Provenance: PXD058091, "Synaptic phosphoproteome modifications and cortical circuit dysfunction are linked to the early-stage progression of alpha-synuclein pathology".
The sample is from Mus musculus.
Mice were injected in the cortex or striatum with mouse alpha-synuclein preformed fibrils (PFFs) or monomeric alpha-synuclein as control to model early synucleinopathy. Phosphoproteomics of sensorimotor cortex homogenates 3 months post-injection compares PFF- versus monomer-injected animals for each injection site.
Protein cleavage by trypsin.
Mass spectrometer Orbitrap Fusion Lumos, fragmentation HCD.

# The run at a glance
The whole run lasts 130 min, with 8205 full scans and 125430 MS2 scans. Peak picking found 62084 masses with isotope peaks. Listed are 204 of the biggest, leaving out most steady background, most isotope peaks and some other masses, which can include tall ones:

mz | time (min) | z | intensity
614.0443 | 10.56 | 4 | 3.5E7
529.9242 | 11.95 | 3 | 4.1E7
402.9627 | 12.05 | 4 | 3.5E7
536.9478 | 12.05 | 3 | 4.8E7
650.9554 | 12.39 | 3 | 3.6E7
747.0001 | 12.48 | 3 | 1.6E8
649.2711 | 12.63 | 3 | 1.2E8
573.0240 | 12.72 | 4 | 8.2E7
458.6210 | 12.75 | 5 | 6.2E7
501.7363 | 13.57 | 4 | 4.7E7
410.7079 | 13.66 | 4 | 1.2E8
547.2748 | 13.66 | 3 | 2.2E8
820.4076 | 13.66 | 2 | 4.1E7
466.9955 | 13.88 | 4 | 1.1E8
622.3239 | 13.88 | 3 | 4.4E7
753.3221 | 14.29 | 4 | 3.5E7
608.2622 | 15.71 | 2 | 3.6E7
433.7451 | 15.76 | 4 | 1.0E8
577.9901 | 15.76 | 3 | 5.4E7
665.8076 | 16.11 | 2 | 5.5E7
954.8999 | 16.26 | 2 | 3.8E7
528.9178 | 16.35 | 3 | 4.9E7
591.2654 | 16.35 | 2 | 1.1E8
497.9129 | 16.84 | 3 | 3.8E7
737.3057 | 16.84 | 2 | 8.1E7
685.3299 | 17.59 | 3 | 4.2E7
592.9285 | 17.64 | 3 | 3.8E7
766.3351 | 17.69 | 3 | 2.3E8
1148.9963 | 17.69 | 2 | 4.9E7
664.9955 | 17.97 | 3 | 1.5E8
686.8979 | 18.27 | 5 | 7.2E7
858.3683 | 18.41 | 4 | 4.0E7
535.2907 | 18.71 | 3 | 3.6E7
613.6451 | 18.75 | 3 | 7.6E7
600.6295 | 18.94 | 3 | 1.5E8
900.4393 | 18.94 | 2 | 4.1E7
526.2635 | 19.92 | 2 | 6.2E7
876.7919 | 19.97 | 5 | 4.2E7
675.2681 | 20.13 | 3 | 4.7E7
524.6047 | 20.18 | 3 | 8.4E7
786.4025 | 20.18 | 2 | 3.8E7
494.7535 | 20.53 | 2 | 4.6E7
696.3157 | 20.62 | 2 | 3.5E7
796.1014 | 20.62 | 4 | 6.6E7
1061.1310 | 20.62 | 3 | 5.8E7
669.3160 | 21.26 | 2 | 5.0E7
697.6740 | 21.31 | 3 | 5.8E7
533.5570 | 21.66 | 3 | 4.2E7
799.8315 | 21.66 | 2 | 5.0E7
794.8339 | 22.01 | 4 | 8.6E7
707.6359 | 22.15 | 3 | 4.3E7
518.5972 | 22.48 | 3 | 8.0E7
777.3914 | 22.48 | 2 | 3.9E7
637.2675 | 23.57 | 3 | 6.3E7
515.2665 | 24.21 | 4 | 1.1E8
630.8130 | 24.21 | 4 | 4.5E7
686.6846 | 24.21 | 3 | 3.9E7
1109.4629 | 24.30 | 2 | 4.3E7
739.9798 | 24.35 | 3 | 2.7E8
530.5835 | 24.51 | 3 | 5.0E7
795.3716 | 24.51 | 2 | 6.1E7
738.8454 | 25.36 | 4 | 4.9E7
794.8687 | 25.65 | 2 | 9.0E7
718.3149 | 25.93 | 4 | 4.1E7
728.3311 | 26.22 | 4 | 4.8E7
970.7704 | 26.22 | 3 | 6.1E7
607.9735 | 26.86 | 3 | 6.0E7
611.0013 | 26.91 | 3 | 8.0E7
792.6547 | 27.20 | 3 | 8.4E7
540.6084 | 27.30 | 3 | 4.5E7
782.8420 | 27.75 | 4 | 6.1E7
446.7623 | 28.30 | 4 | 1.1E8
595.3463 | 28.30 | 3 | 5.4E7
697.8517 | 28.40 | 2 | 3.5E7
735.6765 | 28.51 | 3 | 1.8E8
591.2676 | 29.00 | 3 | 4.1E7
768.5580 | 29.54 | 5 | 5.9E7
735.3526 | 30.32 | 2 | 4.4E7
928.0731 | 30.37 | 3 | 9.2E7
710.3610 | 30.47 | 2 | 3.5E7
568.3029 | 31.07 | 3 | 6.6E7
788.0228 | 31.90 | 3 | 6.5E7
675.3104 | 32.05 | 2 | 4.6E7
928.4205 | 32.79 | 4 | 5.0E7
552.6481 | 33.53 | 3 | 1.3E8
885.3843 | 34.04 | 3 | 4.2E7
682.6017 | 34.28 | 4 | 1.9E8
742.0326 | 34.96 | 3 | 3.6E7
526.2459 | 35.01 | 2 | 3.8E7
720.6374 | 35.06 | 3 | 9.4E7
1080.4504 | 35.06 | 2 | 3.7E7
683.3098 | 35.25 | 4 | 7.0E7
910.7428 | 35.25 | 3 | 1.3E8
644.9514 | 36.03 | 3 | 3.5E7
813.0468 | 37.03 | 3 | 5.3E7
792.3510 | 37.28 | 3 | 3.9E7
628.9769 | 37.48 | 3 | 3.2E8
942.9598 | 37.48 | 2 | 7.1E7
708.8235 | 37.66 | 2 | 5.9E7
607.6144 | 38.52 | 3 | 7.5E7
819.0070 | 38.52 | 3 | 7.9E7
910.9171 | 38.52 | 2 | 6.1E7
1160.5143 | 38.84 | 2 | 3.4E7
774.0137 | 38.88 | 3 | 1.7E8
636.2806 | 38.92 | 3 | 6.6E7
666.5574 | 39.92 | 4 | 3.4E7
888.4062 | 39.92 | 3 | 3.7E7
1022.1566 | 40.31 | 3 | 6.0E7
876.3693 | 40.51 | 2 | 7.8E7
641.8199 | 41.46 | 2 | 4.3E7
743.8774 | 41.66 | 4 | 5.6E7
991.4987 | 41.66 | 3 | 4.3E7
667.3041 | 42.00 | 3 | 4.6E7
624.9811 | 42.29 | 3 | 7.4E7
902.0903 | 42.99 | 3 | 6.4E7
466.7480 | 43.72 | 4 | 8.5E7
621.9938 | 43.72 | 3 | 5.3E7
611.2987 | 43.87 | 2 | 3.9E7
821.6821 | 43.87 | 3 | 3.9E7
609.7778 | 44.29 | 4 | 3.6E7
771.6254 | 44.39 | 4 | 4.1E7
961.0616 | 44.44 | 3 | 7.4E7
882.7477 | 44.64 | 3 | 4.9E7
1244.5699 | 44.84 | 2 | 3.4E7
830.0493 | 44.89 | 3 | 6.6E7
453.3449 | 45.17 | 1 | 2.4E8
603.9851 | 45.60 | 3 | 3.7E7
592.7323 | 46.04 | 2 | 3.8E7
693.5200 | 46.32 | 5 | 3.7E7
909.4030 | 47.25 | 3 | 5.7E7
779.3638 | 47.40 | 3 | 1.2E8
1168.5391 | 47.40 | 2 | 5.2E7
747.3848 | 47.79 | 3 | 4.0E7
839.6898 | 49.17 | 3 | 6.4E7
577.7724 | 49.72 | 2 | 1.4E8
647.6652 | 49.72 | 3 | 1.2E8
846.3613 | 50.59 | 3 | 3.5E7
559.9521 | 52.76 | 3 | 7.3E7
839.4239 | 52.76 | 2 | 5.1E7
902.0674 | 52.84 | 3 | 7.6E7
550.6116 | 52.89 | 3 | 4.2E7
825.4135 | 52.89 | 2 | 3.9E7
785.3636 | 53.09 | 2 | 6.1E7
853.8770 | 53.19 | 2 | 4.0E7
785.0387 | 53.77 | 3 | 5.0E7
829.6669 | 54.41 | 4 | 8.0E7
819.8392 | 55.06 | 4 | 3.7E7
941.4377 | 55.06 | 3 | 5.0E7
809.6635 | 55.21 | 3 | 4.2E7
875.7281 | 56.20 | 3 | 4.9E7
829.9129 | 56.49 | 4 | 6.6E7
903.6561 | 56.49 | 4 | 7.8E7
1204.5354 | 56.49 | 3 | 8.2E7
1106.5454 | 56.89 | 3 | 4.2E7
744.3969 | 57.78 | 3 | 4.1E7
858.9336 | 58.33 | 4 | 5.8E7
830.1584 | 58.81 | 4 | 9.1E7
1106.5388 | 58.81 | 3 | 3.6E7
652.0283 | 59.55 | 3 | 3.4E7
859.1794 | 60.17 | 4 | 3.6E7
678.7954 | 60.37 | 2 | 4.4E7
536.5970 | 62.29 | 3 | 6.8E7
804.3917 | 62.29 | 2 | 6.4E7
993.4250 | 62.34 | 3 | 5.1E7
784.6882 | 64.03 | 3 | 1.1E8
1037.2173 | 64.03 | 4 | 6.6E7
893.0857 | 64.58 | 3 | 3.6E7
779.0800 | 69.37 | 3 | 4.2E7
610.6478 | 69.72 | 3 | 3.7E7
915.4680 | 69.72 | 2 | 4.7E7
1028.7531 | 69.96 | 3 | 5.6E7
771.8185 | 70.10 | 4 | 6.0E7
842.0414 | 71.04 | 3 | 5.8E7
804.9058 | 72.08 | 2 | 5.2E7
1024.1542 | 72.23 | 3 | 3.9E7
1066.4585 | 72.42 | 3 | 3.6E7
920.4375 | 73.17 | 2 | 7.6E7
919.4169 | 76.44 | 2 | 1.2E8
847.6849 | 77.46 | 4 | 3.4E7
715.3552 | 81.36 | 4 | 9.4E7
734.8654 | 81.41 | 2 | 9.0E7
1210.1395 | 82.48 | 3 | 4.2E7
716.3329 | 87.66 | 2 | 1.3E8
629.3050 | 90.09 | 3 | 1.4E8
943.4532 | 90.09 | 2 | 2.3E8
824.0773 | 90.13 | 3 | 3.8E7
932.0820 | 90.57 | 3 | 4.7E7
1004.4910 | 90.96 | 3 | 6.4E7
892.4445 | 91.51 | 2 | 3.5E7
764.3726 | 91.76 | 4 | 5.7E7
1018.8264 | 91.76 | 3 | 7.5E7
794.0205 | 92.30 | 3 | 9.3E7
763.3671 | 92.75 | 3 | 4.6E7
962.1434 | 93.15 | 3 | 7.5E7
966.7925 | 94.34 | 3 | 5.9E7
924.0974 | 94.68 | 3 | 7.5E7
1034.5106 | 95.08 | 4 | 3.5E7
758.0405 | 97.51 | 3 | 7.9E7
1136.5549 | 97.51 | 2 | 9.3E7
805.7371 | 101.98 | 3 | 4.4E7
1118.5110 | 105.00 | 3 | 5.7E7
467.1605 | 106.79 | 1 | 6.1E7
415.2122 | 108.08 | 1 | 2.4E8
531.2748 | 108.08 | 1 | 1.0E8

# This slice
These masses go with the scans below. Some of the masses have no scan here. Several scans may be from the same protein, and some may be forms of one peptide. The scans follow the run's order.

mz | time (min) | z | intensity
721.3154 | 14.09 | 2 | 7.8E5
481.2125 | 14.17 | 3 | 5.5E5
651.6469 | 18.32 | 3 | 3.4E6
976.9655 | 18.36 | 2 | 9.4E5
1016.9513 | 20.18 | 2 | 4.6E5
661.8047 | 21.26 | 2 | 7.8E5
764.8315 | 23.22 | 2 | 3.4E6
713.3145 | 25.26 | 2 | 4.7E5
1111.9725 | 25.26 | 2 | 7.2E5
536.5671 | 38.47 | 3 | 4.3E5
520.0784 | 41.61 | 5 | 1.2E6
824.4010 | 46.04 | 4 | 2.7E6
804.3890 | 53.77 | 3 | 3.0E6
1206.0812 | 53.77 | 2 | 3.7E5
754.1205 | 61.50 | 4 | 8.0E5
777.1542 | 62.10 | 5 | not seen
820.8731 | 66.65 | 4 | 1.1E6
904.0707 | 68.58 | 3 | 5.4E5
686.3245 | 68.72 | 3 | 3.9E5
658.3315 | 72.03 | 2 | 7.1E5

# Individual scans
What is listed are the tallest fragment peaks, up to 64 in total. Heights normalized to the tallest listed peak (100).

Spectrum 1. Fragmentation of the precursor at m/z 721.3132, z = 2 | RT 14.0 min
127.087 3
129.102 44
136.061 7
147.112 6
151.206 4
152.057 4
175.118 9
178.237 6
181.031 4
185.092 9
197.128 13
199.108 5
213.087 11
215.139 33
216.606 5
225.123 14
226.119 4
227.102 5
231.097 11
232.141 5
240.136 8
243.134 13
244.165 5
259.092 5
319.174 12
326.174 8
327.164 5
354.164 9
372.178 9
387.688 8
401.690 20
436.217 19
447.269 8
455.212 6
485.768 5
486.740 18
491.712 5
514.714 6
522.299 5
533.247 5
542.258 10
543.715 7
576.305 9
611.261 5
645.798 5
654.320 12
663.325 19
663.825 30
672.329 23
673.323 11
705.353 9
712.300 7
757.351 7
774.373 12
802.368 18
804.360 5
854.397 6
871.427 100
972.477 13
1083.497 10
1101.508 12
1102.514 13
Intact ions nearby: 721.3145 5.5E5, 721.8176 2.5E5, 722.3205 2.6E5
Hits:
  ELETPS[Phospho]EEKSGR (99%)
Protein: Brevican core protein (Bcan, Q61361)
Ion assignments:
127.087 3 [unknown]
129.102 44 [unknown]
136.061 7 [unknown]
147.112 6 [unknown]
151.206 4 [unknown]
152.057 4 [unknown]
175.118 9 [y1+]
178.237 6 [unknown]
181.031 4 [unknown]
185.092 9 [unknown]
197.128 13 [unknown]
199.108 5 [internal TP]
213.087 11 [internal ET-H2O]
215.139 33 [a2+]
216.606 5 [unknown]
225.123 14 [b2-H2O+]
226.119 4 [unknown]
227.102 5 [unknown]
231.097 11 [internal ET]
232.141 5 [y2+]
240.136 8 [unknown]
243.134 13 [b2+]
244.165 5 [unknown]
259.092 5 [internal EE]
319.174 12 [y3+]
326.174 8 [unknown]
327.164 5 [unknown]
354.164 9 [b3-H2O+]
372.178 9 [b3+]
387.688 8 [y7-H3PO4++]
401.690 20 [unknown]
436.217 19 [y8-H3PO4++]
447.269 8 [y4+]
455.212 6 [b4-H2O+]
485.768 5 [unknown]
486.740 18 [y9-H3PO4++]
491.712 5 [unknown]
514.714 6 [unknown]
522.299 5 [unknown]
533.247 5 [unknown]
542.258 10 [unknown]
543.715 7 [unknown]
576.305 9 [y5+]
611.261 5 [unknown]
645.798 5 [unknown]
654.320 12 [unknown]
663.325 19 [unknown]
663.825 30 [unknown]
672.329 23 [parent-H3PO4++]
673.323 11 [unknown]
705.353 9 [y6+]
712.300 7 [parent-H2O++]
757.351 7 [unknown]
774.373 12 [y7-H3PO4+]
802.368 18 [unknown]
804.360 5 [unknown]
854.397 6 [unknown]
871.427 100 [y8-H3PO4+]
972.477 13 [y9-H3PO4+]
1083.497 10 [unknown]
1101.508 12 [y10-H3PO4+]
1102.514 13 [y10-H3PO4+ 13C]

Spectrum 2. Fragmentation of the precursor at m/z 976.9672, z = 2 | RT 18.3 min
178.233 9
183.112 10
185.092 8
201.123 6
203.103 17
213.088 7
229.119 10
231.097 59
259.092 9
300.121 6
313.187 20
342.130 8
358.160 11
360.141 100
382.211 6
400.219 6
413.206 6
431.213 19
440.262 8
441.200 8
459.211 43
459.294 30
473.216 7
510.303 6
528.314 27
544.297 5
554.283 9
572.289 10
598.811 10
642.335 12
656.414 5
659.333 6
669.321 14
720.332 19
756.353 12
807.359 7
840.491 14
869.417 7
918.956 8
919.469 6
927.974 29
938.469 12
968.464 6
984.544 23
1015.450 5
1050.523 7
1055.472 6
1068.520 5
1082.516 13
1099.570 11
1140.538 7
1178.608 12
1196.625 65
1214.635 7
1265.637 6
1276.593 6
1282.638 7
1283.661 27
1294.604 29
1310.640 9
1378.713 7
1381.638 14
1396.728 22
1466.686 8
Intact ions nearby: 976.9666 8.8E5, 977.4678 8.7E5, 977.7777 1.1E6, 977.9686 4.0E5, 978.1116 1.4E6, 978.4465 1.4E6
Hits:
  TEEVLSPDGSPSKS[Phospho]PSKK (95%)
Protein: Gamma-adducin (Add3, Q9QYB5)
Ion assignments:
178.233 9 [unknown]
183.112 10 [internal LS-H2O]
185.092 8 [internal SP]
201.123 6 [internal LS]
203.103 17 [a2+]
213.088 7 [b2-H2O+]
229.119 10 [internal EV]
231.097 59 [b2+]
259.092 9 [internal EE]
300.121 6 [internal SPD]
313.187 20 [internal PSK]
342.130 8 [b3-H2O+]
358.160 11 [internal EEV]
360.141 100 [b3+]
382.211 6 [unknown]
400.219 6 [internal SPSK]
413.206 6 [internal LSPD]
431.213 19 [a4+]
440.262 8 [unknown]
441.200 8 [b4-H2O+]
459.211 43 [b4+]
459.294 30 [y4+]
473.216 7 [unknown]
510.303 6 [unknown]
528.314 27 [y5-H3PO4+]
544.297 5 [a5+]
554.283 9 [b5-H2O+]
572.289 10 [b5+]
598.811 10 [y12-H3PO4++]
642.335 12 [y13-H3PO4++]
656.414 5 [y6-H3PO4+]
659.333 6 [b6+]
669.321 14 [unknown]
720.332 19 [unknown]
756.353 12 [unknown]
807.359 7 [unknown]
840.491 14 [y8-H3PO4+]
869.417 7 [unknown]
918.956 8 [unknown]
919.469 6 [unknown]
927.974 29 [parent-H3PO4++]
938.469 12 [y8+]
968.464 6 [parent-NH3++]
984.544 23 [y10-H3PO4+]
1015.450 5 [b10+]
1050.523 7 [unknown]
1055.472 6 [unknown]
1068.520 5 [unknown]
1082.516 13 [y10+]
1099.570 11 [y11-H3PO4+]
1140.538 7 [unknown]
1178.608 12 [unknown]
1196.625 65 [y12-H3PO4+]
1214.635 7 [unknown]
1265.637 6 [unknown]
1276.593 6 [y12-H2O+]
1282.638 7 [unknown]
1283.661 27 [y13-H3PO4+]
1294.604 29 [y12+]
1310.640 9 [unknown]
1378.713 7 [unknown]
1381.638 14 [y13+]
1396.728 22 [y14-H3PO4+]
1466.686 8 [unknown]

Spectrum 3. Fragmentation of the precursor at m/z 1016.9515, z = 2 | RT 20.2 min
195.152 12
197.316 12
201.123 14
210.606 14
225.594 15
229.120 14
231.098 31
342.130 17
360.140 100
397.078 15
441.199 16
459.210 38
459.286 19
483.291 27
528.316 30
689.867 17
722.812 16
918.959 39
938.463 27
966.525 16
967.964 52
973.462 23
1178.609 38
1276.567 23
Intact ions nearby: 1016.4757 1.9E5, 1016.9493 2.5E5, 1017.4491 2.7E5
Against scan 2, the neutral mass is about 79.97 Da heavier. Shared peaks include scan 2's b2+, b3+, b4+, y4+ and y8+.
Hits:
  TEEVLSPDGS[Phospho]PSKS[Phospho]PSKK (55%)
  TEEVLS[Phospho]PDGSPSKS[Phospho]PSKK (20%)
The site of the modification is ambiguous.
Protein: Gamma-adducin (Add3, Q9QYB5), if the peptide is right
Ion assignments, taking the likeliest candidate:
195.152 12 [unknown]
197.316 12 [unknown]
201.123 14 [internal LS]
210.606 14 [unknown]
225.594 15 [unknown]
229.120 14 [unknown]
231.098 31 [b2+]
342.130 17 [b3-H2O+]
360.140 100 [b3+]
397.078 15 [unknown]
441.199 16 [b4-H2O+]
459.210 38 [b4+]
459.286 19 [y4+]
483.291 27 [unknown]
528.316 30 [y5-H3PO4+]
689.867 17 [unknown]
722.812 16 [unknown]
918.959 39 [unknown]
938.463 27 [y8+]
966.525 16 [unknown]
967.964 52 [parent-H3PO4++]
973.462 23 [unknown]
1178.609 38 [unknown]
1276.567 23 [unknown]

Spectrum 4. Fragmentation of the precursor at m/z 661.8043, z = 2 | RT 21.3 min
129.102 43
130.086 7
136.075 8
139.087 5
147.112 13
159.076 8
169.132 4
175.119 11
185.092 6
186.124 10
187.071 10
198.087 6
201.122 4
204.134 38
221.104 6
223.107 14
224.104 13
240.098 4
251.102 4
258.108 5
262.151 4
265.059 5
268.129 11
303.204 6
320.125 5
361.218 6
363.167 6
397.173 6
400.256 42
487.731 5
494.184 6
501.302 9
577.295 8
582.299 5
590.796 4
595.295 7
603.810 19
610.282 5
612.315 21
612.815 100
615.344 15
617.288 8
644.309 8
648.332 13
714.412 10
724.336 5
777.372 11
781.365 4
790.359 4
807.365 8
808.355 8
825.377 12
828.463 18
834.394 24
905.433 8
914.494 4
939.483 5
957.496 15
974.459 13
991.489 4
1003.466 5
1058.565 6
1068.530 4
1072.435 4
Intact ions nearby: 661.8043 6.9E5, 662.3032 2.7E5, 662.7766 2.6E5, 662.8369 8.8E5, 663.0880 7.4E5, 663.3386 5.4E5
Hits:
  S[Phospho]PTENVNTPVGK (80%)
  SPT[Phospho]ENVNTPVGK (20%)
The site of the modification is ambiguous.
Protein: MAP kinase-activating death domain protein (Madd, Q80U28)
Ion assignments, taking the likeliest candidate:
129.102 43 [y1-H2O+]
130.086 7 [y1-NH3+]
136.075 8 [unknown]
139.087 5 [unknown]
147.112 13 [y1+]
159.076 8 [unknown]
169.132 4 [unknown]
175.119 11 [unknown]
185.092 6 [unknown]
186.124 10 [y2-H2O+]
187.071 10 [unknown]
198.087 6 [unknown]
201.122 4 [unknown]
204.134 38 [y2+]
221.104 6 [unknown]
223.107 14 [unknown]
224.104 13 [unknown]
240.098 4 [unknown]
251.102 4 [unknown]
258.108 5 [unknown]
262.151 4 [unknown]
265.059 5 [b2+]
268.129 11 [b3-H3PO4+]
303.204 6 [y3+]
320.125 5 [unknown]
361.218 6 [unknown]
363.167 6 [unknown]
397.173 6 [b4-H3PO4+]
400.256 42 [y4+]
487.731 5 [unknown]
494.184 6 [unknown]
501.302 9 [y5+]
577.295 8 [unknown]
582.299 5 [unknown]
590.796 4 [unknown]
595.295 7 [unknown]
603.810 19 [unknown]
610.282 5 [b6-H3PO4+]
612.315 21 [unknown]
612.815 100 [parent-H3PO4++]
615.344 15 [y6+]
617.288 8 [unknown]
644.309 8 [unknown]
648.332 13 [unknown]
714.412 10 [y7+]
724.336 5 [b7-H3PO4+]
777.372 11 [unknown]
781.365 4 [unknown]
790.359 4 [unknown]
807.365 8 [unknown]
808.355 8 [unknown]
825.377 12 [b8-H3PO4+]
828.463 18 [y8+]
834.394 24 [unknown]
905.433 8 [unknown]
914.494 4 [unknown]
939.483 5 [y9-H2O+]
957.496 15 [y9+]
974.459 13 [unknown]
991.489 4 [unknown]
1003.466 5 [unknown]
1058.565 6 [unknown]
1068.530 4 [unknown]
1072.435 4 [unknown]

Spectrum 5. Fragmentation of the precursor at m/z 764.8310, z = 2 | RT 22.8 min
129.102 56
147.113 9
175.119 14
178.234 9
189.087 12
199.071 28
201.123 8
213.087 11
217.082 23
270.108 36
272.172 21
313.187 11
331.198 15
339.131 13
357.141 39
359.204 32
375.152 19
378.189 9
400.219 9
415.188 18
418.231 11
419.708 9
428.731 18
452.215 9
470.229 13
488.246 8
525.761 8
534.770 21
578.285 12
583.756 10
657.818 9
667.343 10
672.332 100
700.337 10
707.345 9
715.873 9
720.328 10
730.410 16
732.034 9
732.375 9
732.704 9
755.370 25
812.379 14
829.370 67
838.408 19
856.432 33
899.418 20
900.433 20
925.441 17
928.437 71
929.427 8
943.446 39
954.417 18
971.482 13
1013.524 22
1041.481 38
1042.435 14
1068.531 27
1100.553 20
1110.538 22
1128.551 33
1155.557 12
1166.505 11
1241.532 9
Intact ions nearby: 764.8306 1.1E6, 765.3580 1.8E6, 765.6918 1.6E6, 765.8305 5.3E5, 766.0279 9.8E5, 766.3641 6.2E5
Hits:
  DTASLSTT[Phospho]PSESPR (98%)
Protein: Gephyrin (Gphn, Q8BUV3)
Ion assignments:
129.102 56 [unknown]
147.113 9 [unknown]
175.119 14 [y1+]
178.234 9 [unknown]
189.087 12 [a2+]
199.071 28 [b2-H2O+]
201.123 8 [unknown]
213.087 11 [unknown]
217.082 23 [b2+]
270.108 36 [b3-H2O+]
272.172 21 [y2+]
313.187 11 [unknown]
331.198 15 [unknown]
339.131 13 [unknown]
357.141 39 [b4-H2O+]
359.204 32 [y3+]
375.152 19 [b4+]
378.189 9 [y7-H3PO4++]
400.219 9 [unknown]
415.188 18 [unknown]
418.231 11 [unknown]
419.708 9 [unknown]
428.731 18 [unknown]
452.215 9 [unknown]
470.229 13 [b5-H2O+]
488.246 8 [y4+]
525.761 8 [unknown]
534.770 21 [unknown]
578.285 12 [unknown]
583.756 10 [unknown]
657.818 9 [unknown]
667.343 10 [unknown]
672.332 100 [y6+]
700.337 10 [unknown]
707.345 9 [unknown]
715.873 9 [unknown]
720.328 10 [unknown]
730.410 16 [unknown]
732.034 9 [unknown]
732.375 9 [unknown]
732.704 9 [unknown]
755.370 25 [y7-H3PO4+]
812.379 14 [unknown]
829.370 67 [unknown]
838.408 19 [unknown]
856.432 33 [unknown]
899.418 20 [unknown]
900.433 20 [unknown]
925.441 17 [unknown]
928.437 71 [unknown]
929.427 8 [unknown]
943.446 39 [b10-H3PO4+]
954.417 18 [unknown]
971.482 13 [unknown]
1013.524 22 [unknown]
1041.481 38 [unknown]
1042.435 14 [unknown]
1068.531 27 [unknown]
1100.553 20 [unknown]
1110.538 22 [unknown]
1128.551 33 [unknown]
1155.557 12 [unknown]
1166.505 11 [unknown]
1241.532 9 [y11+]

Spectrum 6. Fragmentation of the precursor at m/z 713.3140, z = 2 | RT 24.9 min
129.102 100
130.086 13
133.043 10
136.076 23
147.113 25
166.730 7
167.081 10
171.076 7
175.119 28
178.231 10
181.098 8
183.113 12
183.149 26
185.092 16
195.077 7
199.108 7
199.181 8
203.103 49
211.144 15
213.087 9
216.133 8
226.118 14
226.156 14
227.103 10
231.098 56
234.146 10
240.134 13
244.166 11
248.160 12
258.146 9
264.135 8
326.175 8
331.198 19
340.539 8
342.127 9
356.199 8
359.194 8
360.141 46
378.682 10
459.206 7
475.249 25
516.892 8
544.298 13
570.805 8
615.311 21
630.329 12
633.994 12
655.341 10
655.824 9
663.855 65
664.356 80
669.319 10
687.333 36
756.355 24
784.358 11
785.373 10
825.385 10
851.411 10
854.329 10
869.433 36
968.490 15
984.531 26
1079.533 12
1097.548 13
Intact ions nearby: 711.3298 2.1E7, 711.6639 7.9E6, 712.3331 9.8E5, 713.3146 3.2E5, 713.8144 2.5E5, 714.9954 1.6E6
Compared with scan 2, this peptide measures about 527.31 Da lighter. The peaks in common include scan 2's b2+, b3+ and b4+. Shifted by that mass: that scan's y13+ to 854.329 (y8+ here).
Hits:
  TEEVLS[Phospho]PDGSPSK (99%)
Protein: Gamma-adducin (Add3, Q9QYB5)
Ion assignments:
129.102 100 [y1-H2O+]
130.086 13 [y1-NH3+]
133.043 10 [unknown]
136.076 23 [unknown]
147.113 25 [y1+]
166.730 7 [unknown]
167.081 10 [unknown]
171.076 7 [unknown]
175.119 28 [unknown]
178.231 10 [unknown]
181.098 8 [unknown]
183.113 12 [unknown]
183.149 26 [unknown]
185.092 16 [unknown]
195.077 7 [unknown]
199.108 7 [unknown]
199.181 8 [unknown]
203.103 49 [a2+]
211.144 15 [unknown]
213.087 9 [b2-H2O+]
216.133 8 [y2-H2O+]
226.118 14 [unknown]
226.156 14 [unknown]
227.103 10 [unknown]
231.098 56 [b2+]
234.146 10 [y2+]
240.134 13 [unknown]
244.166 11 [unknown]
248.160 12 [unknown]
258.146 9 [unknown]
264.135 8 [unknown]
326.175 8 [unknown]
331.198 19 [y3+]
340.539 8 [unknown]
342.127 9 [b3-H2O+]
356.199 8 [unknown]
359.194 8 [unknown]
360.141 46 [b3+]
378.682 10 [y8-H3PO4++]
459.206 7 [b4+]
475.249 25 [y5+]
516.892 8 [unknown]
544.298 13 [unknown]
570.805 8 [unknown]
615.311 21 [unknown]
630.329 12 [unknown]
633.994 12 [unknown]
655.341 10 [unknown]
655.824 9 [unknown]
663.855 65 [unknown]
664.356 80 [unknown]
669.319 10 [y7-H2O+]
687.333 36 [y7+]
756.355 24 [y8-H3PO4+]
784.358 11 [unknown]
785.373 10 [unknown]
825.385 10 [unknown]
851.411 10 [unknown]
854.329 10 [y8+]
869.433 36 [y9-H3PO4+]
968.490 15 [unknown]
984.531 26 [unknown]
1079.533 12 [unknown]
1097.548 13 [y11-H3PO4+]

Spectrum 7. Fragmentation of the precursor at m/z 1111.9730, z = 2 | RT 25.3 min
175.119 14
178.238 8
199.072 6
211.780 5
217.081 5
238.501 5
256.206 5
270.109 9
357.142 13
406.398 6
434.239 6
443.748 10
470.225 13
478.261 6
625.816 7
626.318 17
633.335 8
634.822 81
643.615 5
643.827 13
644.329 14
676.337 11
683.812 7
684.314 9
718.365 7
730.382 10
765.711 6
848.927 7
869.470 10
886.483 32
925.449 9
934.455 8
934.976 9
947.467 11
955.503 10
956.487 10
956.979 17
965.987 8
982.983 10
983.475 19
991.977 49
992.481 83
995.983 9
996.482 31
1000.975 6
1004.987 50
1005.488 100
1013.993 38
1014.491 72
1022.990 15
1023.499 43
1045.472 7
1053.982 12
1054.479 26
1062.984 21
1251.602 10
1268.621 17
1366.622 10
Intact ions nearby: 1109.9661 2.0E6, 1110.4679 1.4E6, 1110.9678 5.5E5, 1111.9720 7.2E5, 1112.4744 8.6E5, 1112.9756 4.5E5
Compared with scan 5, the neutral mass is about 694.28 Da heavier. The peaks in common include scan 5's b2+ and y1+. Moved by the same mass: that scan's y6+ to 1366.622 (y12+ here).
Hits:
  DTASLSTT[Phospho]PSES[Phospho]PRAQATSR (55%)
  DTAS[Phospho]LSTTPSES[Phospho]PRAQATSR (15%)
  DTASLS[Phospho]TTPSES[Phospho]PRAQATSR (10%)
The site of the modification is ambiguous.
Protein: Gephyrin (Gphn, Q8BUV3), if the peptide is right
Ion assignments, taking the likeliest candidate:
175.119 14 [y1+]
178.238 8 [unknown]
199.072 6 [b2-H2O+]
211.780 5 [unknown]
217.081 5 [b2+]
238.501 5 [unknown]
256.206 5 [unknown]
270.109 9 [b3-H2O+]
357.142 13 [b4-H2O+]
406.398 6 [unknown]
434.239 6 [y4+]
443.748 10 [unknown]
470.225 13 [b5-H2O+]
478.261 6 [unknown]
625.816 7 [unknown]
626.318 17 [unknown]
633.335 8 [y6+]
634.822 81 [y12-H3PO4++]
643.615 5 [unknown]
643.827 13 [unknown]
644.329 14 [unknown]
676.337 11 [unknown]
683.812 7 [y12++]
684.314 9 [y12++ 13C]
718.365 7 [unknown]
730.382 10 [unknown]
765.711 6 [unknown]
848.927 7 [unknown]
869.470 10 [y8-NH3+]
886.483 32 [y8+]
925.449 9 [unknown]
934.455 8 [unknown]
934.976 9 [unknown]
947.467 11 [unknown]
955.503 10 [y9-H3PO4+]
956.487 10 [unknown]
956.979 17 [unknown]
965.987 8 [unknown]
982.983 10 [unknown]
983.475 19 [unknown]
991.977 49 [unknown]
992.481 83 [unknown]
995.983 9 [unknown]
996.482 31 [unknown]
1000.975 6 [unknown]
1004.987 50 [unknown]
1005.488 100 [y19-H3PO4++]
1013.993 38 [unknown]
1014.491 72 [unknown]
1022.990 15 [unknown]
1023.499 43 [unknown]
1045.472 7 [unknown]
1053.982 12 [unknown]
1054.479 26 [unknown]
1062.984 21 [parent-H3PO4++]
1251.602 10 [unknown]
1268.621 17 [y12-H3PO4+]
1366.622 10 [y12+]

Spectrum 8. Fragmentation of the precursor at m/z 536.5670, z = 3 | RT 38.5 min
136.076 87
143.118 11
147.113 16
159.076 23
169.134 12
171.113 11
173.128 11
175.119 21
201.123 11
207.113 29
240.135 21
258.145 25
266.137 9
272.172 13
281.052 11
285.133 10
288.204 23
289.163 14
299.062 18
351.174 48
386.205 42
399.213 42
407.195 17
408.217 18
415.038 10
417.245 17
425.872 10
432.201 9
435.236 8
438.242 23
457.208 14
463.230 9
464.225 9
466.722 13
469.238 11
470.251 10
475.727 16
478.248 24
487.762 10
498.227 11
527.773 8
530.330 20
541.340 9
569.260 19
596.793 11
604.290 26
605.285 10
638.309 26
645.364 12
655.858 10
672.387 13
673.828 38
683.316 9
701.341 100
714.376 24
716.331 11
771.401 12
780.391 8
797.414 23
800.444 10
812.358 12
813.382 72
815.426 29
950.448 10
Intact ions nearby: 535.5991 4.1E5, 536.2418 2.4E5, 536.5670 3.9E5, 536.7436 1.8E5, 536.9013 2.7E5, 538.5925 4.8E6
Hits:
  YAT[Phospho]LEHPFHC[Carbamidomethyl]PR (99%)
Protein: Frizzled-2 (Fzd2, Q9JIP6)
Ion assignments:
136.076 87 [imm. Y]
143.118 11 [unknown]
147.113 16 [unknown]
159.076 23 [unknown]
169.134 12 [unknown]
171.113 11 [unknown]
173.128 11 [unknown]
175.119 21 [y1+]
201.123 11 [unknown]
207.113 29 [a2+]
240.135 21 [unknown]
258.145 25 [unknown]
266.137 9 [unknown]
272.172 13 [y2+]
281.052 11 [unknown]
285.133 10 [y4++]
288.204 23 [unknown]
289.163 14 [unknown]
299.062 18 [unknown]
351.174 48 [unknown]
386.205 42 [unknown]
399.213 42 [unknown]
407.195 17 [y6++]
408.217 18 [unknown]
415.038 10 [unknown]
417.245 17 [unknown]
425.872 10 [unknown]
432.201 9 [y3+]
435.236 8 [unknown]
438.242 23 [unknown]
457.208 14 [unknown]
463.230 9 [unknown]
464.225 9 [unknown]
466.722 13 [unknown]
469.238 11 [unknown]
470.251 10 [unknown]
475.727 16 [y7++]
478.248 24 [unknown]
487.762 10 [unknown]
498.227 11 [unknown]
527.773 8 [unknown]
530.330 20 [unknown]
541.340 9 [unknown]
569.260 19 [y4+]
596.793 11 [y9++]
604.290 26 [unknown]
605.285 10 [unknown]
638.309 26 [y10-H3PO4++]
645.364 12 [unknown]
655.858 10 [unknown]
672.387 13 [unknown]
673.828 38 [y11-H3PO4++]
683.316 9 [unknown]
701.341 100 [unknown]
714.376 24 [unknown]
716.331 11 [y5+]
771.401 12 [unknown]
780.391 8 [unknown]
797.414 23 [unknown]
800.444 10 [unknown]
812.358 12 [unknown]
813.382 72 [y6+]
815.426 29 [unknown]
950.448 10 [y7+]

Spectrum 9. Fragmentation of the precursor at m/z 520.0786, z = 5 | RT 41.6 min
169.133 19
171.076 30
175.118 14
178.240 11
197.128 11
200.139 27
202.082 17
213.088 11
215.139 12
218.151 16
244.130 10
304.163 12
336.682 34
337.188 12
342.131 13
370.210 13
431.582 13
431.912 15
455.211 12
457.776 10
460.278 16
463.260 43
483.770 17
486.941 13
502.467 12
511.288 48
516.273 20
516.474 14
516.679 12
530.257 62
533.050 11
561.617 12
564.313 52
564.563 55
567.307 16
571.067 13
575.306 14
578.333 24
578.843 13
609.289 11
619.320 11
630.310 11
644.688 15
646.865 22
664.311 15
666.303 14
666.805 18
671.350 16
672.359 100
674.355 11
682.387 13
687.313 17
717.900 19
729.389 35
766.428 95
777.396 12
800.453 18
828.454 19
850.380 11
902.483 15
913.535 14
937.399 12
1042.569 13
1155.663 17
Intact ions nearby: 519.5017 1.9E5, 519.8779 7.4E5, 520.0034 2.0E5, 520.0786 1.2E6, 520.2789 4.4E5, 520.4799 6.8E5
Hits:
  AKTS[Phospho]PVKSNAPAAHLEIKPDELAK isolated at M+1 (80%)
  AKT[Phospho]SPVKSNAPAAHLEIKPDELAK isolated at M+1 (20%)
The site of the modification is ambiguous.
Protein: SPATS2-like protein (Spats2l, Q91WJ7)
Ion assignments, taking the likeliest candidate:
169.133 19 [internal PV-CO]
171.076 30 [unknown]
175.118 14 [unknown]
178.240 11 [unknown]
197.128 11 [internal PV]
200.139 27 [b2+]
202.082 17 [internal SN]
213.088 11 [internal PD]
215.139 12 [unknown]
218.151 16 [y2+]
244.130 10 [unknown]
304.163 12 [unknown]
336.682 34 [y6++]
337.188 12 [unknown]
342.131 13 [internal PDE]
370.210 13 [b4-H3PO4+]
431.582 13 [y11+++]
431.912 15 [y11+++ 13C]
455.211 12 [internal PDEL]
457.776 10 [unknown]
460.278 16 [y4+]
463.260 43 [unknown]
483.770 17 [b10-H3PO4++]
486.941 13 [unknown]
502.467 12 [unknown]
511.288 48 [y14+++]
516.273 20 [parent-H2O^5]
516.474 14 [parent-NH3^5]
516.679 12 [parent-NH3^5 13C]
530.257 62 [unknown]
533.050 11 [unknown]
561.617 12 [b16+++]
564.313 52 [unknown]
564.563 55 [unknown]
567.307 16 [unknown]
571.067 13 [unknown]
575.306 14 [y5+]
578.333 24 [y10++]
578.843 13 [unknown]
609.289 11 [unknown]
619.320 11 [internal PAAHLE]
630.310 11 [unknown]
644.688 15 [y18+++]
646.865 22 [y11++]
664.311 15 [b6+]
666.303 14 [unknown]
666.805 18 [unknown]
671.350 16 [unknown]
672.359 100 [y6+]
674.355 11 [b19+++]
682.387 13 [y12++]
687.313 17 [unknown]
717.900 19 [y13++]
729.389 35 [unknown]
766.428 95 [y14++]
777.396 12 [b15++]
800.453 18 [y7+]
828.454 19 [unknown]
850.380 11 [unknown]
902.483 15 [y17++]
913.535 14 [y8+]
937.399 12 [unknown]
1042.569 13 [y9+]
1155.663 17 [y10+]

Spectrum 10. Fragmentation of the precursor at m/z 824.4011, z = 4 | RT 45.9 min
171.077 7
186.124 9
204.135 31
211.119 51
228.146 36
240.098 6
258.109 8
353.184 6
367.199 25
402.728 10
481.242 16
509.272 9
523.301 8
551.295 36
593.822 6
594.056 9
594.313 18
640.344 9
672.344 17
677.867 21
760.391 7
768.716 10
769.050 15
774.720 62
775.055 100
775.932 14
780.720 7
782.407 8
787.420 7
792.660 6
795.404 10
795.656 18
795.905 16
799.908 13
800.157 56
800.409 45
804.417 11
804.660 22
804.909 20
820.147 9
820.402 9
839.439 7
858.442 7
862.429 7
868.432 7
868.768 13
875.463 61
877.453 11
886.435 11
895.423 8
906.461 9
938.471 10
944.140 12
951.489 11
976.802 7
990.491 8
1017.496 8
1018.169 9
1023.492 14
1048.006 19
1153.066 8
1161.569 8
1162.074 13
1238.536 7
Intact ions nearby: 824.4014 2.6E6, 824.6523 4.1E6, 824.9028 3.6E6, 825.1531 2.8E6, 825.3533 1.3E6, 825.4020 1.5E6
Hits:
  ARPPEPRPPSTPAPPVRDSC[Carbamidomethyl]SS[Phospho]PPSLNYGK (60%)
  ARPPEPRPPSTPAPPVRDS[Phospho]C[Carbamidomethyl]SSPPSLNYGK (15%)
  ARPPEPRPPSTPAPPVRDSC[Carbamidomethyl]S[Phospho]SPPSLNYGK (15%)
The site of the modification is ambiguous.
Protein: Protein Shroom2 (Shroom2, A2ALU4)
Ion assignments, taking the likeliest candidate:
171.077 7 [unknown]
186.124 9 [y2-H2O+]
204.135 31 [y2+]
211.119 51 [b2-NH3+]
228.146 36 [b2+]
240.098 6 [unknown]
258.109 8 [unknown]
353.184 6 [unknown]
367.199 25 [y3+]
402.728 10 [b7++]
481.242 16 [y4+]
509.272 9 [internal PPSLN]
523.301 8 [a5+]
551.295 36 [b5+]
593.822 6 [b11++]
594.056 9 [unknown]
594.313 18 [unknown]
640.344 9 [b18+++]
672.344 17 [unknown]
677.867 21 [b13++]
760.391 7 [unknown]
768.716 10 [unknown]
769.050 15 [unknown]
774.720 62 [unknown]
775.055 100 [unknown]
775.932 14 [unknown]
780.720 7 [unknown]
782.407 8 [unknown]
787.420 7 [b7-NH3+]
792.660 6 [unknown]
795.404 10 [unknown]
795.656 18 [unknown]
795.905 16 [unknown]
799.908 13 [parent-H3PO4++++]
800.157 56 [unknown]
800.409 45 [unknown]
804.417 11 [unknown]
804.660 22 [unknown]
804.909 20 [unknown]
820.147 9 [parent-NH3++++]
820.402 9 [parent-NH3++++ 13C]
839.439 7 [unknown]
858.442 7 [y8-NH3+]
862.429 7 [unknown]
868.432 7 [unknown]
868.768 13 [unknown]
875.463 61 [y8+]
877.453 11 [unknown]
886.435 11 [unknown]
895.423 8 [unknown]
906.461 9 [unknown]
938.471 10 [unknown]
944.140 12 [unknown]
951.489 11 [unknown]
976.802 7 [b27+++]
990.491 8 [unknown]
1017.496 8 [unknown]
1018.169 9 [unknown]
1023.492 14 [unknown]
1048.006 19 [unknown]
1153.066 8 [unknown]
1161.569 8 [b22-H3PO4++]
1162.074 13 [b22-H3PO4++ 13C]
1238.536 7 [unknown]

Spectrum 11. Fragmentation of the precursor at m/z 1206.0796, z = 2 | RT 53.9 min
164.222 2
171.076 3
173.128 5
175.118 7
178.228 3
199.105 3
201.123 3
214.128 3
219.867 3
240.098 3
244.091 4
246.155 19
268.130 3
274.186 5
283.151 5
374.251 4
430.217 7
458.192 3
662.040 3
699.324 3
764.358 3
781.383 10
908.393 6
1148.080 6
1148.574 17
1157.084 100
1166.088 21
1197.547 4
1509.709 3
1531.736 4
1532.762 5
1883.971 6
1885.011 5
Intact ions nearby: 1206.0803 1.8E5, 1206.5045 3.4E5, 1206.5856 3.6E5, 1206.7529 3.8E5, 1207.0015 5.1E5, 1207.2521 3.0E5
Hits:
  RGS[Phospho]FPLAASGPAQAAPAPPPEDAR (90%)
Protein: Polyisoprenoid diphosphate/phosphate phosphohydrolase PLPP6 (Plpp6, Q9D4F2)
Ion assignments:
164.222 2 [unknown]
171.076 3 [unknown]
173.128 5 [unknown]
175.118 7 [y1+]
178.228 3 [unknown]
199.105 3 [unknown]
201.123 3 [unknown]
214.128 3 [b2+]
219.867 3 [unknown]
240.098 3 [unknown]
244.091 4 [unknown]
246.155 19 [y2+]
268.130 3 [unknown]
274.186 5 [unknown]
283.151 5 [b3-H3PO4+]
374.251 4 [unknown]
430.217 7 [b4-H3PO4+]
458.192 3 [unknown]
662.040 3 [unknown]
699.324 3 [unknown]
764.358 3 [y7-NH3+]
781.383 10 [y7+]
908.393 6 [unknown]
1148.080 6 [unknown]
1148.574 17 [unknown]
1157.084 100 [parent-H3PO4++]
1166.088 21 [unknown]
1197.547 4 [parent-NH3++]
1509.709 3 [unknown]
1531.736 4 [y16+]
1532.762 5 [unknown]
1883.971 6 [y20+]
1885.011 5 [unknown]

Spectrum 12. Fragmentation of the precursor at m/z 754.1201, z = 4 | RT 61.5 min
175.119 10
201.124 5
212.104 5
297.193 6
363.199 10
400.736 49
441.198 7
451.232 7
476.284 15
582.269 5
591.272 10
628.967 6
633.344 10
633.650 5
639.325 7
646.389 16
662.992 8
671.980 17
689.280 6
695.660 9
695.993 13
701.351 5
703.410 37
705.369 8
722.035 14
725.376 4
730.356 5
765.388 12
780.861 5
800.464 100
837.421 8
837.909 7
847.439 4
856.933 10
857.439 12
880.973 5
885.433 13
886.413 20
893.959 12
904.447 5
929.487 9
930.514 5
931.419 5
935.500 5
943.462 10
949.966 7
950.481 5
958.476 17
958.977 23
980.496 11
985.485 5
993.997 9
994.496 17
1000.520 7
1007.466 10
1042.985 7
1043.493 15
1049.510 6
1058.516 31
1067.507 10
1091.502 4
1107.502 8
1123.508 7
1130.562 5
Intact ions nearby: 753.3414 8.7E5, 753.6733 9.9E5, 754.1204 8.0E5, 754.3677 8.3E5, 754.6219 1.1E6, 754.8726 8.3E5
Hits:
  ATERPMAQHSS[Phospho]RPELLEAEPGGLLTSR (45%)
  ATERPMAQHS[Phospho]SRPELLEAEPGGLLTSR (40%)
The site of the modification is ambiguous.
Protein: Transmembrane protein 25 (Tmem25, Q9DCF1)
Ion assignments, taking the likeliest candidate:
175.119 10 [y1+]
201.124 5 [unknown]
212.104 5 [internal PGG]
297.193 6 [unknown]
363.199 10 [y3+]
400.736 49 [y8++]
441.198 7 [unknown]
451.232 7 [unknown]
476.284 15 [y4+]
582.269 5 [unknown]
591.272 10 [b15+++]
628.967 6 [b16+++]
633.344 10 [unknown]
633.650 5 [unknown]
639.325 7 [unknown]
646.389 16 [y6+]
662.992 8 [unknown]
671.980 17 [b17+++]
689.280 6 [unknown]
695.660 9 [b18+++]
695.993 13 [b18+++ 13C]
701.351 5 [unknown]
703.410 37 [y7+]
705.369 8 [unknown]
722.035 14 [unknown]
725.376 4 [unknown]
730.356 5 [unknown]
765.388 12 [unknown]
780.861 5 [unknown]
800.464 100 [y8+]
837.421 8 [b15-H3PO4++]
837.909 7 [unknown]
847.439 4 [unknown]
856.933 10 [unknown]
857.439 12 [unknown]
880.973 5 [unknown]
885.433 13 [b8+]
886.413 20 [unknown]
893.959 12 [b16-H3PO4++]
904.447 5 [unknown]
929.487 9 [unknown]
930.514 5 [unknown]
931.419 5 [unknown]
935.500 5 [unknown]
943.462 10 [unknown]
949.966 7 [unknown]
950.481 5 [unknown]
958.476 17 [b17-H3PO4++]
958.977 23 [b17-H3PO4++ 13C]
980.496 11 [unknown]
985.485 5 [unknown]
993.997 9 [b18-H3PO4++]
994.496 17 [b18-H3PO4++ 13C]
1000.520 7 [unknown]
1007.466 10 [b17++]
1042.985 7 [b18++]
1043.493 15 [b18++ 13C]
1049.510 6 [unknown]
1058.516 31 [b19-H3PO4++]
1067.507 10 [unknown]
1091.502 4 [b10-H2O+]
1107.502 8 [b19++]
1123.508 7 [unknown]
1130.562 5 [unknown]

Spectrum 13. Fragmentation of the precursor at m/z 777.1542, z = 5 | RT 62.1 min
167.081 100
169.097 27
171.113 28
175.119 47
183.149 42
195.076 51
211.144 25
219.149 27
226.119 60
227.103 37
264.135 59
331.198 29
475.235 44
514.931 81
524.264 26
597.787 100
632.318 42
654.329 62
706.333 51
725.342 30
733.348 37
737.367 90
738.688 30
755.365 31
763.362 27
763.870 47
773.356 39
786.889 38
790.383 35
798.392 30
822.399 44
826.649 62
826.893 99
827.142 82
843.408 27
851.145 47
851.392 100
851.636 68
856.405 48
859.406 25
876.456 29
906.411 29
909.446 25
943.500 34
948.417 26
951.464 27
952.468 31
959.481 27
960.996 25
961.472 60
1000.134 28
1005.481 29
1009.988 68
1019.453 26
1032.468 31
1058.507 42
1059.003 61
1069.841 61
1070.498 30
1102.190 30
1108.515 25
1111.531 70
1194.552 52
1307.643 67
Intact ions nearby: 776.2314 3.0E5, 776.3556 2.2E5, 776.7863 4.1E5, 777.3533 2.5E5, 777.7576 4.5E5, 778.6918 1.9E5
Hits:
  VKEVHDELEDLPS[Phospho]PPPPLS[Phospho]PPPTTS[Phospho]PHKQTEDK (50%)
  VKEVHDELEDLPS[Phospho]PPPPLS[Phospho]PPPTTSPHKQT[Phospho]EDK (10%)
  VKEVHDELEDLPS[Phospho]PPPPLS[Phospho]PPPTT[Phospho]SPHKQTEDK (10%)
  VKEVHDELEDLPS[Phospho]PPPPLS[Phospho]PPPT[Phospho]TSPHKQTEDK (10%)
The site of the modification is ambiguous.
Protein: Gephyrin (Gphn, Q8BUV3), if the peptide is right
Ion assignments, taking the likeliest candidate:
167.081 100 [unknown]
169.097 27 [unknown]
171.113 28 [unknown]
175.119 47 [unknown]
183.149 42 [unknown]
195.076 51 [unknown]
211.144 25 [b2-NH3+]
219.149 27 [unknown]
226.119 60 [unknown]
227.103 37 [unknown]
264.135 59 [unknown]
331.198 29 [unknown]
475.235 44 [unknown]
514.931 81 [unknown]
524.264 26 [unknown]
597.787 100 [b10++]
632.318 42 [unknown]
654.329 62 [b11++]
706.333 51 [unknown]
725.342 30 [unknown]
733.348 37 [unknown]
737.367 90 [b13-H3PO4++]
738.688 30 [unknown]
755.365 31 [unknown]
763.362 27 [unknown]
763.870 47 [unknown]
773.356 39 [y13++]
786.889 38 [unknown]
790.383 35 [unknown]
798.392 30 [unknown]
822.399 44 [unknown]
826.649 62 [unknown]
826.893 99 [unknown]
827.142 82 [unknown]
843.408 27 [unknown]
851.145 47 [unknown]
851.392 100 [unknown]
851.636 68 [unknown]
856.405 48 [y15-H3PO4++]
859.406 25 [unknown]
876.456 29 [unknown]
906.411 29 [unknown]
909.446 25 [unknown]
943.500 34 [unknown]
948.417 26 [unknown]
951.464 27 [unknown]
952.468 31 [unknown]
959.481 27 [unknown]
960.996 25 [unknown]
961.472 60 [y17-H3PO4++]
1000.134 28 [unknown]
1005.481 29 [unknown]
1009.988 68 [y18-H3PO4++]
1019.453 26 [unknown]
1032.468 31 [unknown]
1058.507 42 [y19-H3PO4++]
1059.003 61 [y19-H3PO4++ 13C]
1069.841 61 [unknown]
1070.498 30 [unknown]
1102.190 30 [unknown]
1108.515 25 [unknown]
1111.531 70 [unknown]
1194.552 52 [b10+]
1307.643 67 [b11+]

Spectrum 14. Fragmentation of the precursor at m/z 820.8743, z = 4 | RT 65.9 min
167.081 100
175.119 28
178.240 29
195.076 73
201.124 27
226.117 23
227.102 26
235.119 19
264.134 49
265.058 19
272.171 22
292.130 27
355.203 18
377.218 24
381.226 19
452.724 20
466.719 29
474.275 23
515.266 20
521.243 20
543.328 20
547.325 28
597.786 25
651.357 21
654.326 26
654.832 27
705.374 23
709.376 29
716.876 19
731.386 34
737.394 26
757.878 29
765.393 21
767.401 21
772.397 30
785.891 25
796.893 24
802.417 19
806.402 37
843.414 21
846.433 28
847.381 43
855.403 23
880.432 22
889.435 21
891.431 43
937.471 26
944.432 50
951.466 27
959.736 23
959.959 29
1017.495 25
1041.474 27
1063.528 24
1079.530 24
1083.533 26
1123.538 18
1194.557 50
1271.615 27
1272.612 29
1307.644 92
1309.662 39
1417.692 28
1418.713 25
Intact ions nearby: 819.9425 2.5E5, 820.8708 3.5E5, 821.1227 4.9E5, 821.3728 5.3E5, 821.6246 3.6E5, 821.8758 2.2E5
Hits:
  VKEVHDELEDLPS[Phospho]PPPPLS[Phospho]PPPTTS[Phospho]PHK (75%)
  VKEVHDELEDLPS[Phospho]PPPPLS[Phospho]PPPTT[Phospho]SPHK (10%)
  VKEVHDELEDLPS[Phospho]PPPPLS[Phospho]PPPT[Phospho]TSPHK (5%)
The site of the modification is ambiguous.
Protein: Gephyrin (Gphn, Q8BUV3)
Ion assignments, taking the likeliest candidate:
167.081 100 [unknown]
175.119 28 [unknown]
178.240 29 [unknown]
195.076 73 [unknown]
201.124 27 [unknown]
226.117 23 [unknown]
227.102 26 [unknown]
235.119 19 [unknown]
264.134 49 [unknown]
265.058 19 [unknown]
272.171 22 [unknown]
292.130 27 [unknown]
355.203 18 [unknown]
377.218 24 [unknown]
381.226 19 [y3+]
452.724 20 [unknown]
466.719 29 [unknown]
474.275 23 [unknown]
515.266 20 [unknown]
521.243 20 [y9++]
543.328 20 [unknown]
547.325 28 [unknown]
597.786 25 [b10++]
651.357 21 [unknown]
654.326 26 [b11++]
654.832 27 [b11++ 13C]
705.374 23 [unknown]
709.376 29 [unknown]
716.876 19 [unknown]
731.386 34 [unknown]
737.394 26 [unknown]
757.878 29 [y14-H3PO4++]
765.393 21 [unknown]
767.401 21 [unknown]
772.397 30 [unknown]
785.891 25 [b14-H3PO4++]
796.893 24 [unknown]
802.417 19 [unknown]
806.402 37 [y15-H3PO4++]
843.414 21 [unknown]
846.433 28 [y8-H3PO4+]
847.381 43 [y7+]
855.403 23 [y15++]
880.432 22 [unknown]
889.435 21 [unknown]
891.431 43 [unknown]
937.471 26 [unknown]
944.432 50 [y8+]
951.466 27 [unknown]
959.736 23 [unknown]
959.959 29 [unknown]
1017.495 25 [unknown]
1041.474 27 [y9+]
1063.528 24 [unknown]
1079.530 24 [b9+]
1083.533 26 [unknown]
1123.538 18 [unknown]
1194.557 50 [b10+]
1271.615 27 [unknown]
1272.612 29 [unknown]
1307.644 92 [b11+]
1309.662 39 [unknown]
1417.692 28 [y13-H3PO4+]
1418.713 25 [unknown]

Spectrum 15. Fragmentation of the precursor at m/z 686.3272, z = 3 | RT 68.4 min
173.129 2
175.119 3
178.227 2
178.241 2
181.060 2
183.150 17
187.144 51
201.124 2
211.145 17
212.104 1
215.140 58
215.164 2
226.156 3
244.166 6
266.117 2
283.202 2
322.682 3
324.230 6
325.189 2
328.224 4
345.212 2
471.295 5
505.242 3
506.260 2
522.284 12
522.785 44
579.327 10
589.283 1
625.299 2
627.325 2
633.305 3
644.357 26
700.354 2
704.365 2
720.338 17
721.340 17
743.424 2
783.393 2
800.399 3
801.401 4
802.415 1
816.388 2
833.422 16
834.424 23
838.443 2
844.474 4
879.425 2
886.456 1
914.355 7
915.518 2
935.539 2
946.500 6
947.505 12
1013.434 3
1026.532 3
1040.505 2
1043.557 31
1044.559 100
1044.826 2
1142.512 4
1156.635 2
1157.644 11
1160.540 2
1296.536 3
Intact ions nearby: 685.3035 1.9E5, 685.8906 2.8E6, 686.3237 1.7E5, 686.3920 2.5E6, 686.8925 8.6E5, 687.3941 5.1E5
Hits:
  KSSTVS[Phospho]EDVEATVPMLQR (40%)
  KSST[Phospho]VSEDVEATVPMLQR (20%)
  KS[Phospho]STVSEDVEATVPMLQR (15%)
  KSS[Phospho]TVSEDVEATVPMLQR (15%)
The site of the modification is ambiguous.
Protein: Volume-regulated anion channel subunit LRRC8A (Lrrc8a, Q80WG5)
Ion assignments, taking the likeliest candidate:
173.129 2 [unknown]
175.119 3 [y1+]
178.227 2 [unknown]
178.241 2 [unknown]
181.060 2 [unknown]
183.150 17 [unknown]
187.144 51 [unknown]
201.124 2 [unknown]
211.145 17 [unknown]
212.104 1 [unknown]
215.140 58 [unknown]
215.164 2 [unknown]
226.156 3 [unknown]
244.166 6 [unknown]
266.117 2 [unknown]
283.202 2 [unknown]
322.682 3 [y5++]
324.230 6 [unknown]
325.189 2 [unknown]
328.224 4 [unknown]
345.212 2 [unknown]
471.295 5 [unknown]
505.242 3 [unknown]
506.260 2 [unknown]
522.284 12 [unknown]
522.785 44 [y9++]
579.327 10 [unknown]
589.283 1 [unknown]
625.299 2 [unknown]
627.325 2 [y5-NH3+]
633.305 3 [unknown]
644.357 26 [y5+]
700.354 2 [unknown]
704.365 2 [unknown]
720.338 17 [unknown]
721.340 17 [unknown]
743.424 2 [y6+]
783.393 2 [unknown]
800.399 3 [unknown]
801.401 4 [unknown]
802.415 1 [unknown]
816.388 2 [b8-H3PO4+]
833.422 16 [unknown]
834.424 23 [unknown]
838.443 2 [unknown]
844.474 4 [y7+]
879.425 2 [unknown]
886.456 1 [unknown]
914.355 7 [b8+]
915.518 2 [y8+]
935.539 2 [unknown]
946.500 6 [unknown]
947.505 12 [unknown]
1013.434 3 [b9+]
1026.532 3 [y9-H2O+]
1040.505 2 [unknown]
1043.557 31 [unknown]
1044.559 100 [y9+]
1044.826 2 [unknown]
1142.512 4 [unknown]
1156.635 2 [unknown]
1157.644 11 [unknown]
1160.540 2 [unknown]
1296.536 3 [b12-H2O+]
Further peaks fit a co-eluting peptide: TIIPLISQC[Carbamidomethyl]TPK (2+), giving b2+ (215.140) | y2+ (244.166) | b3+ (328.224) | y3+ (345.212) | y5+ (633.305) | y6+ (720.338) | y7+ (833.422) | y8+ (946.500) | y9+ (1043.557)

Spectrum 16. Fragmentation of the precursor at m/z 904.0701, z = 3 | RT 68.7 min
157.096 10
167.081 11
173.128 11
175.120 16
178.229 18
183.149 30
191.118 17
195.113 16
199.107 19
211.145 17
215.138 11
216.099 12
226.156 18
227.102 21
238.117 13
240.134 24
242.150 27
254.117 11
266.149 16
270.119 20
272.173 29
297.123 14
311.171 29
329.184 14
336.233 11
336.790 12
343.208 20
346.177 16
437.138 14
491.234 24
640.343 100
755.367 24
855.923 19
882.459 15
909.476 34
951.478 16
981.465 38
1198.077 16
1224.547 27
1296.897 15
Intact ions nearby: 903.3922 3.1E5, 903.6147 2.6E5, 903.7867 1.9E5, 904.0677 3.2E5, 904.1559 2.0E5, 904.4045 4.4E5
Hits:
  GAIYS[Phospho]IPISEDGGGGSSTPEDPAEAPR (30%)
  GAIYSIPISEDGGGGS[Phospho]STPEDPAEAPR (15%)
  GAIYSIPISEDGGGGSST[Phospho]PEDPAEAPR (15%)
  GAIYSIPISEDGGGGSS[Phospho]TPEDPAEAPR (10%)
The site of the modification is ambiguous.
Protein: Brevican core protein (Bcan, Q61361), if the peptide is right
Ion assignments, taking the likeliest candidate:
157.096 10 [unknown]
167.081 11 [unknown]
173.128 11 [unknown]
175.120 16 [y1+]
178.229 18 [unknown]
183.149 30 [unknown]
191.118 17 [unknown]
195.113 16 [unknown]
199.107 19 [unknown]
211.145 17 [unknown]
215.138 11 [unknown]
216.099 12 [unknown]
226.156 18 [unknown]
227.102 21 [unknown]
238.117 13 [unknown]
240.134 24 [unknown]
242.150 27 [b3+]
254.117 11 [unknown]
266.149 16 [unknown]
270.119 20 [unknown]
272.173 29 [y2+]
297.123 14 [unknown]
311.171 29 [unknown]
329.184 14 [unknown]
336.233 11 [unknown]
336.790 12 [unknown]
343.208 20 [y3+]
346.177 16 [unknown]
437.138 14 [unknown]
491.234 24 [y9++]
640.343 100 [y6+]
755.367 24 [y7+]
855.923 19 [unknown]
882.459 15 [unknown]
909.476 34 [unknown]
951.478 16 [unknown]
981.465 38 [y9+]
1198.077 16 [unknown]
1224.547 27 [unknown]
1296.897 15 [unknown]

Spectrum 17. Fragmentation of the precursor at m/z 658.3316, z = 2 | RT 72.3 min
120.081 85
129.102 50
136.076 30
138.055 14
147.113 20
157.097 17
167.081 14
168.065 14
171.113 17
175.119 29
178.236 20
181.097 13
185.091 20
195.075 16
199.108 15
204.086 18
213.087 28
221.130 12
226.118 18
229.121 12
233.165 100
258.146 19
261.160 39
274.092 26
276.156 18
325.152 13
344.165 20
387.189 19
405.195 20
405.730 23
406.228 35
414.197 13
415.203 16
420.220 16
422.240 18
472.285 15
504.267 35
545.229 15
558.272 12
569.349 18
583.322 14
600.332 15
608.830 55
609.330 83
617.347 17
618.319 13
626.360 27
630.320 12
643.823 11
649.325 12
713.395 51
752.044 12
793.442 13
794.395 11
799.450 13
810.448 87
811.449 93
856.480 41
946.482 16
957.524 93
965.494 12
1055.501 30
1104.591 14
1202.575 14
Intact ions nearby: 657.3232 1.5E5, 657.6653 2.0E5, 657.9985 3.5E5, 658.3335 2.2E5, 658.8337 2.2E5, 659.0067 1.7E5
Hits:
  IFTGS[Phospho]LLVEEK (99%)
Protein: MAP kinase-activating death domain protein (Madd, Q80U28)
Ion assignments:
120.081 85 [imm. F]
129.102 50 [y1-H2O+]
136.076 30 [unknown]
138.055 14 [unknown]
147.113 20 [y1+]
157.097 17 [unknown]
167.081 14 [unknown]
168.065 14 [unknown]
171.113 17 [unknown]
175.119 29 [unknown]
178.236 20 [unknown]
181.097 13 [unknown]
185.091 20 [unknown]
195.075 16 [unknown]
199.108 15 [unknown]
204.086 18 [unknown]
213.087 28 [unknown]
221.130 12 [unknown]
226.118 18 [unknown]
229.121 12 [unknown]
233.165 100 [a2+]
258.146 19 [y2-H2O+]
261.160 39 [b2+]
274.092 26 [unknown]
276.156 18 [y2+]
325.152 13 [unknown]
344.165 20 [unknown]
387.189 19 [y3-H2O+]
405.195 20 [y3+]
405.730 23 [unknown]
406.228 35 [unknown]
414.197 13 [unknown]
415.203 16 [unknown]
420.220 16 [unknown]
422.240 18 [unknown]
472.285 15 [unknown]
504.267 35 [y4+]
545.229 15 [unknown]
558.272 12 [unknown]
569.349 18 [unknown]
583.322 14 [unknown]
600.332 15 [unknown]
608.830 55 [unknown]
609.330 83 [unknown]
617.347 17 [y5+]
618.319 13 [unknown]
626.360 27 [unknown]
630.320 12 [unknown]
643.823 11 [unknown]
649.325 12 [parent-H2O++]
713.395 51 [unknown]
752.044 12 [unknown]
793.442 13 [unknown]
794.395 11 [unknown]
799.450 13 [y7-H3PO4+]
810.448 87 [unknown]
811.449 93 [unknown]
856.480 41 [y8-H3PO4+]
946.482 16 [unknown]
957.524 93 [y9-H3PO4+]
965.494 12 [unknown]
1055.501 30 [y9+]
1104.591 14 [y10-H3PO4+]
1202.575 14 [y10+]

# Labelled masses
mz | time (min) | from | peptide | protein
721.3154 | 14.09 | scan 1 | ELETPS[Phospho]EEKSGR | Bcan
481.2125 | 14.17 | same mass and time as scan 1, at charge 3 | ELETPS[Phospho]EEKSGR | Bcan
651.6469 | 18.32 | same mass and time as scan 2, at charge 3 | TEEVLSPDGSPSKS[Phospho]PSKK | Add3
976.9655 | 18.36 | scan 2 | TEEVLSPDGSPSKS[Phospho]PSKK | Add3
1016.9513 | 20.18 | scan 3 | TEEVLSPDGS[Phospho]PSKS[Phospho]PSKK (uncertain) | Add3, if the peptide is right
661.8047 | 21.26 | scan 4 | S[Phospho]PTENVNTPVGK (site uncertain) | Madd
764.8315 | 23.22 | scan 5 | DTASLSTT[Phospho]PSESPR | Gphn
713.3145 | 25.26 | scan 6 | TEEVLS[Phospho]PDGSPSK | Add3
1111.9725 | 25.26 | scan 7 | DTASLSTT[Phospho]PSES[Phospho]PRAQATSR (uncertain) | Gphn, if the peptide is right
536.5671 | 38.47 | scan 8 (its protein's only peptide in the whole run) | YAT[Phospho]LEHPFHC[Carbamidomethyl]PR | Fzd2 (rests on one peptide)
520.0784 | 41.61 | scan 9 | AKTS[Phospho]PVKSNAPAAHLEIKPDELAK isolated at M+1 (site uncertain) | Spats2l
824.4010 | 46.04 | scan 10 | ARPPEPRPPSTPAPPVRDSC[Carbamidomethyl]SS[Phospho]PPSLNYGK (site uncertain) | Shroom2
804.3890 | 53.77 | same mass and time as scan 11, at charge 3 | RGS[Phospho]FPLAASGPAQAAPAPPPEDAR | Plpp6
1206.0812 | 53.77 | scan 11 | RGS[Phospho]FPLAASGPAQAAPAPPPEDAR | Plpp6
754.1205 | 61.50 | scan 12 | ATERPMAQHSS[Phospho]RPELLEAEPGGLLTSR (site uncertain) | Tmem25
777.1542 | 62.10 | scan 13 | VKEVHDELEDLPS[Phospho]PPPPLS[Phospho]PPPTTS[Phospho]PHKQTEDK (uncertain) | Gphn, if the peptide is right
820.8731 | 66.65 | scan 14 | VKEVHDELEDLPS[Phospho]PPPPLS[Phospho]PPPTTS[Phospho]PHK (site uncertain) | Gphn
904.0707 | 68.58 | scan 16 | GAIYS[Phospho]IPISEDGGGGSSTPEDPAEAPR (only a guess) | Bcan, if the peptide is right
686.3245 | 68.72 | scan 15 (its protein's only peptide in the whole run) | KSSTVS[Phospho]EDVEATVPMLQR (site uncertain) | Lrrc8a (rests on one peptide)
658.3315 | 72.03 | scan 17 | IFTGS[Phospho]LLVEEK | Madd

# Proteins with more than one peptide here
- Scans 2 and 6: 2 peptides of Gamma-adducin (Add3, Q9QYB5). These scans cover residues 668-685 of its 706 residues. Scan 3 may belong here too.
- Scans 4 and 17: 2 peptides of MAP kinase-activating death domain protein (Madd, Q80U28). These scans cover residues 225-235 and 1058-1069 of its 1577 residues.
- Scans 5 and 14: 2 peptides of Gephyrin (Gphn, Q8BUV3). These scans cover residues 176-203 and 259-272 of its 769 residues. Scans 7 and 13 may belong here too.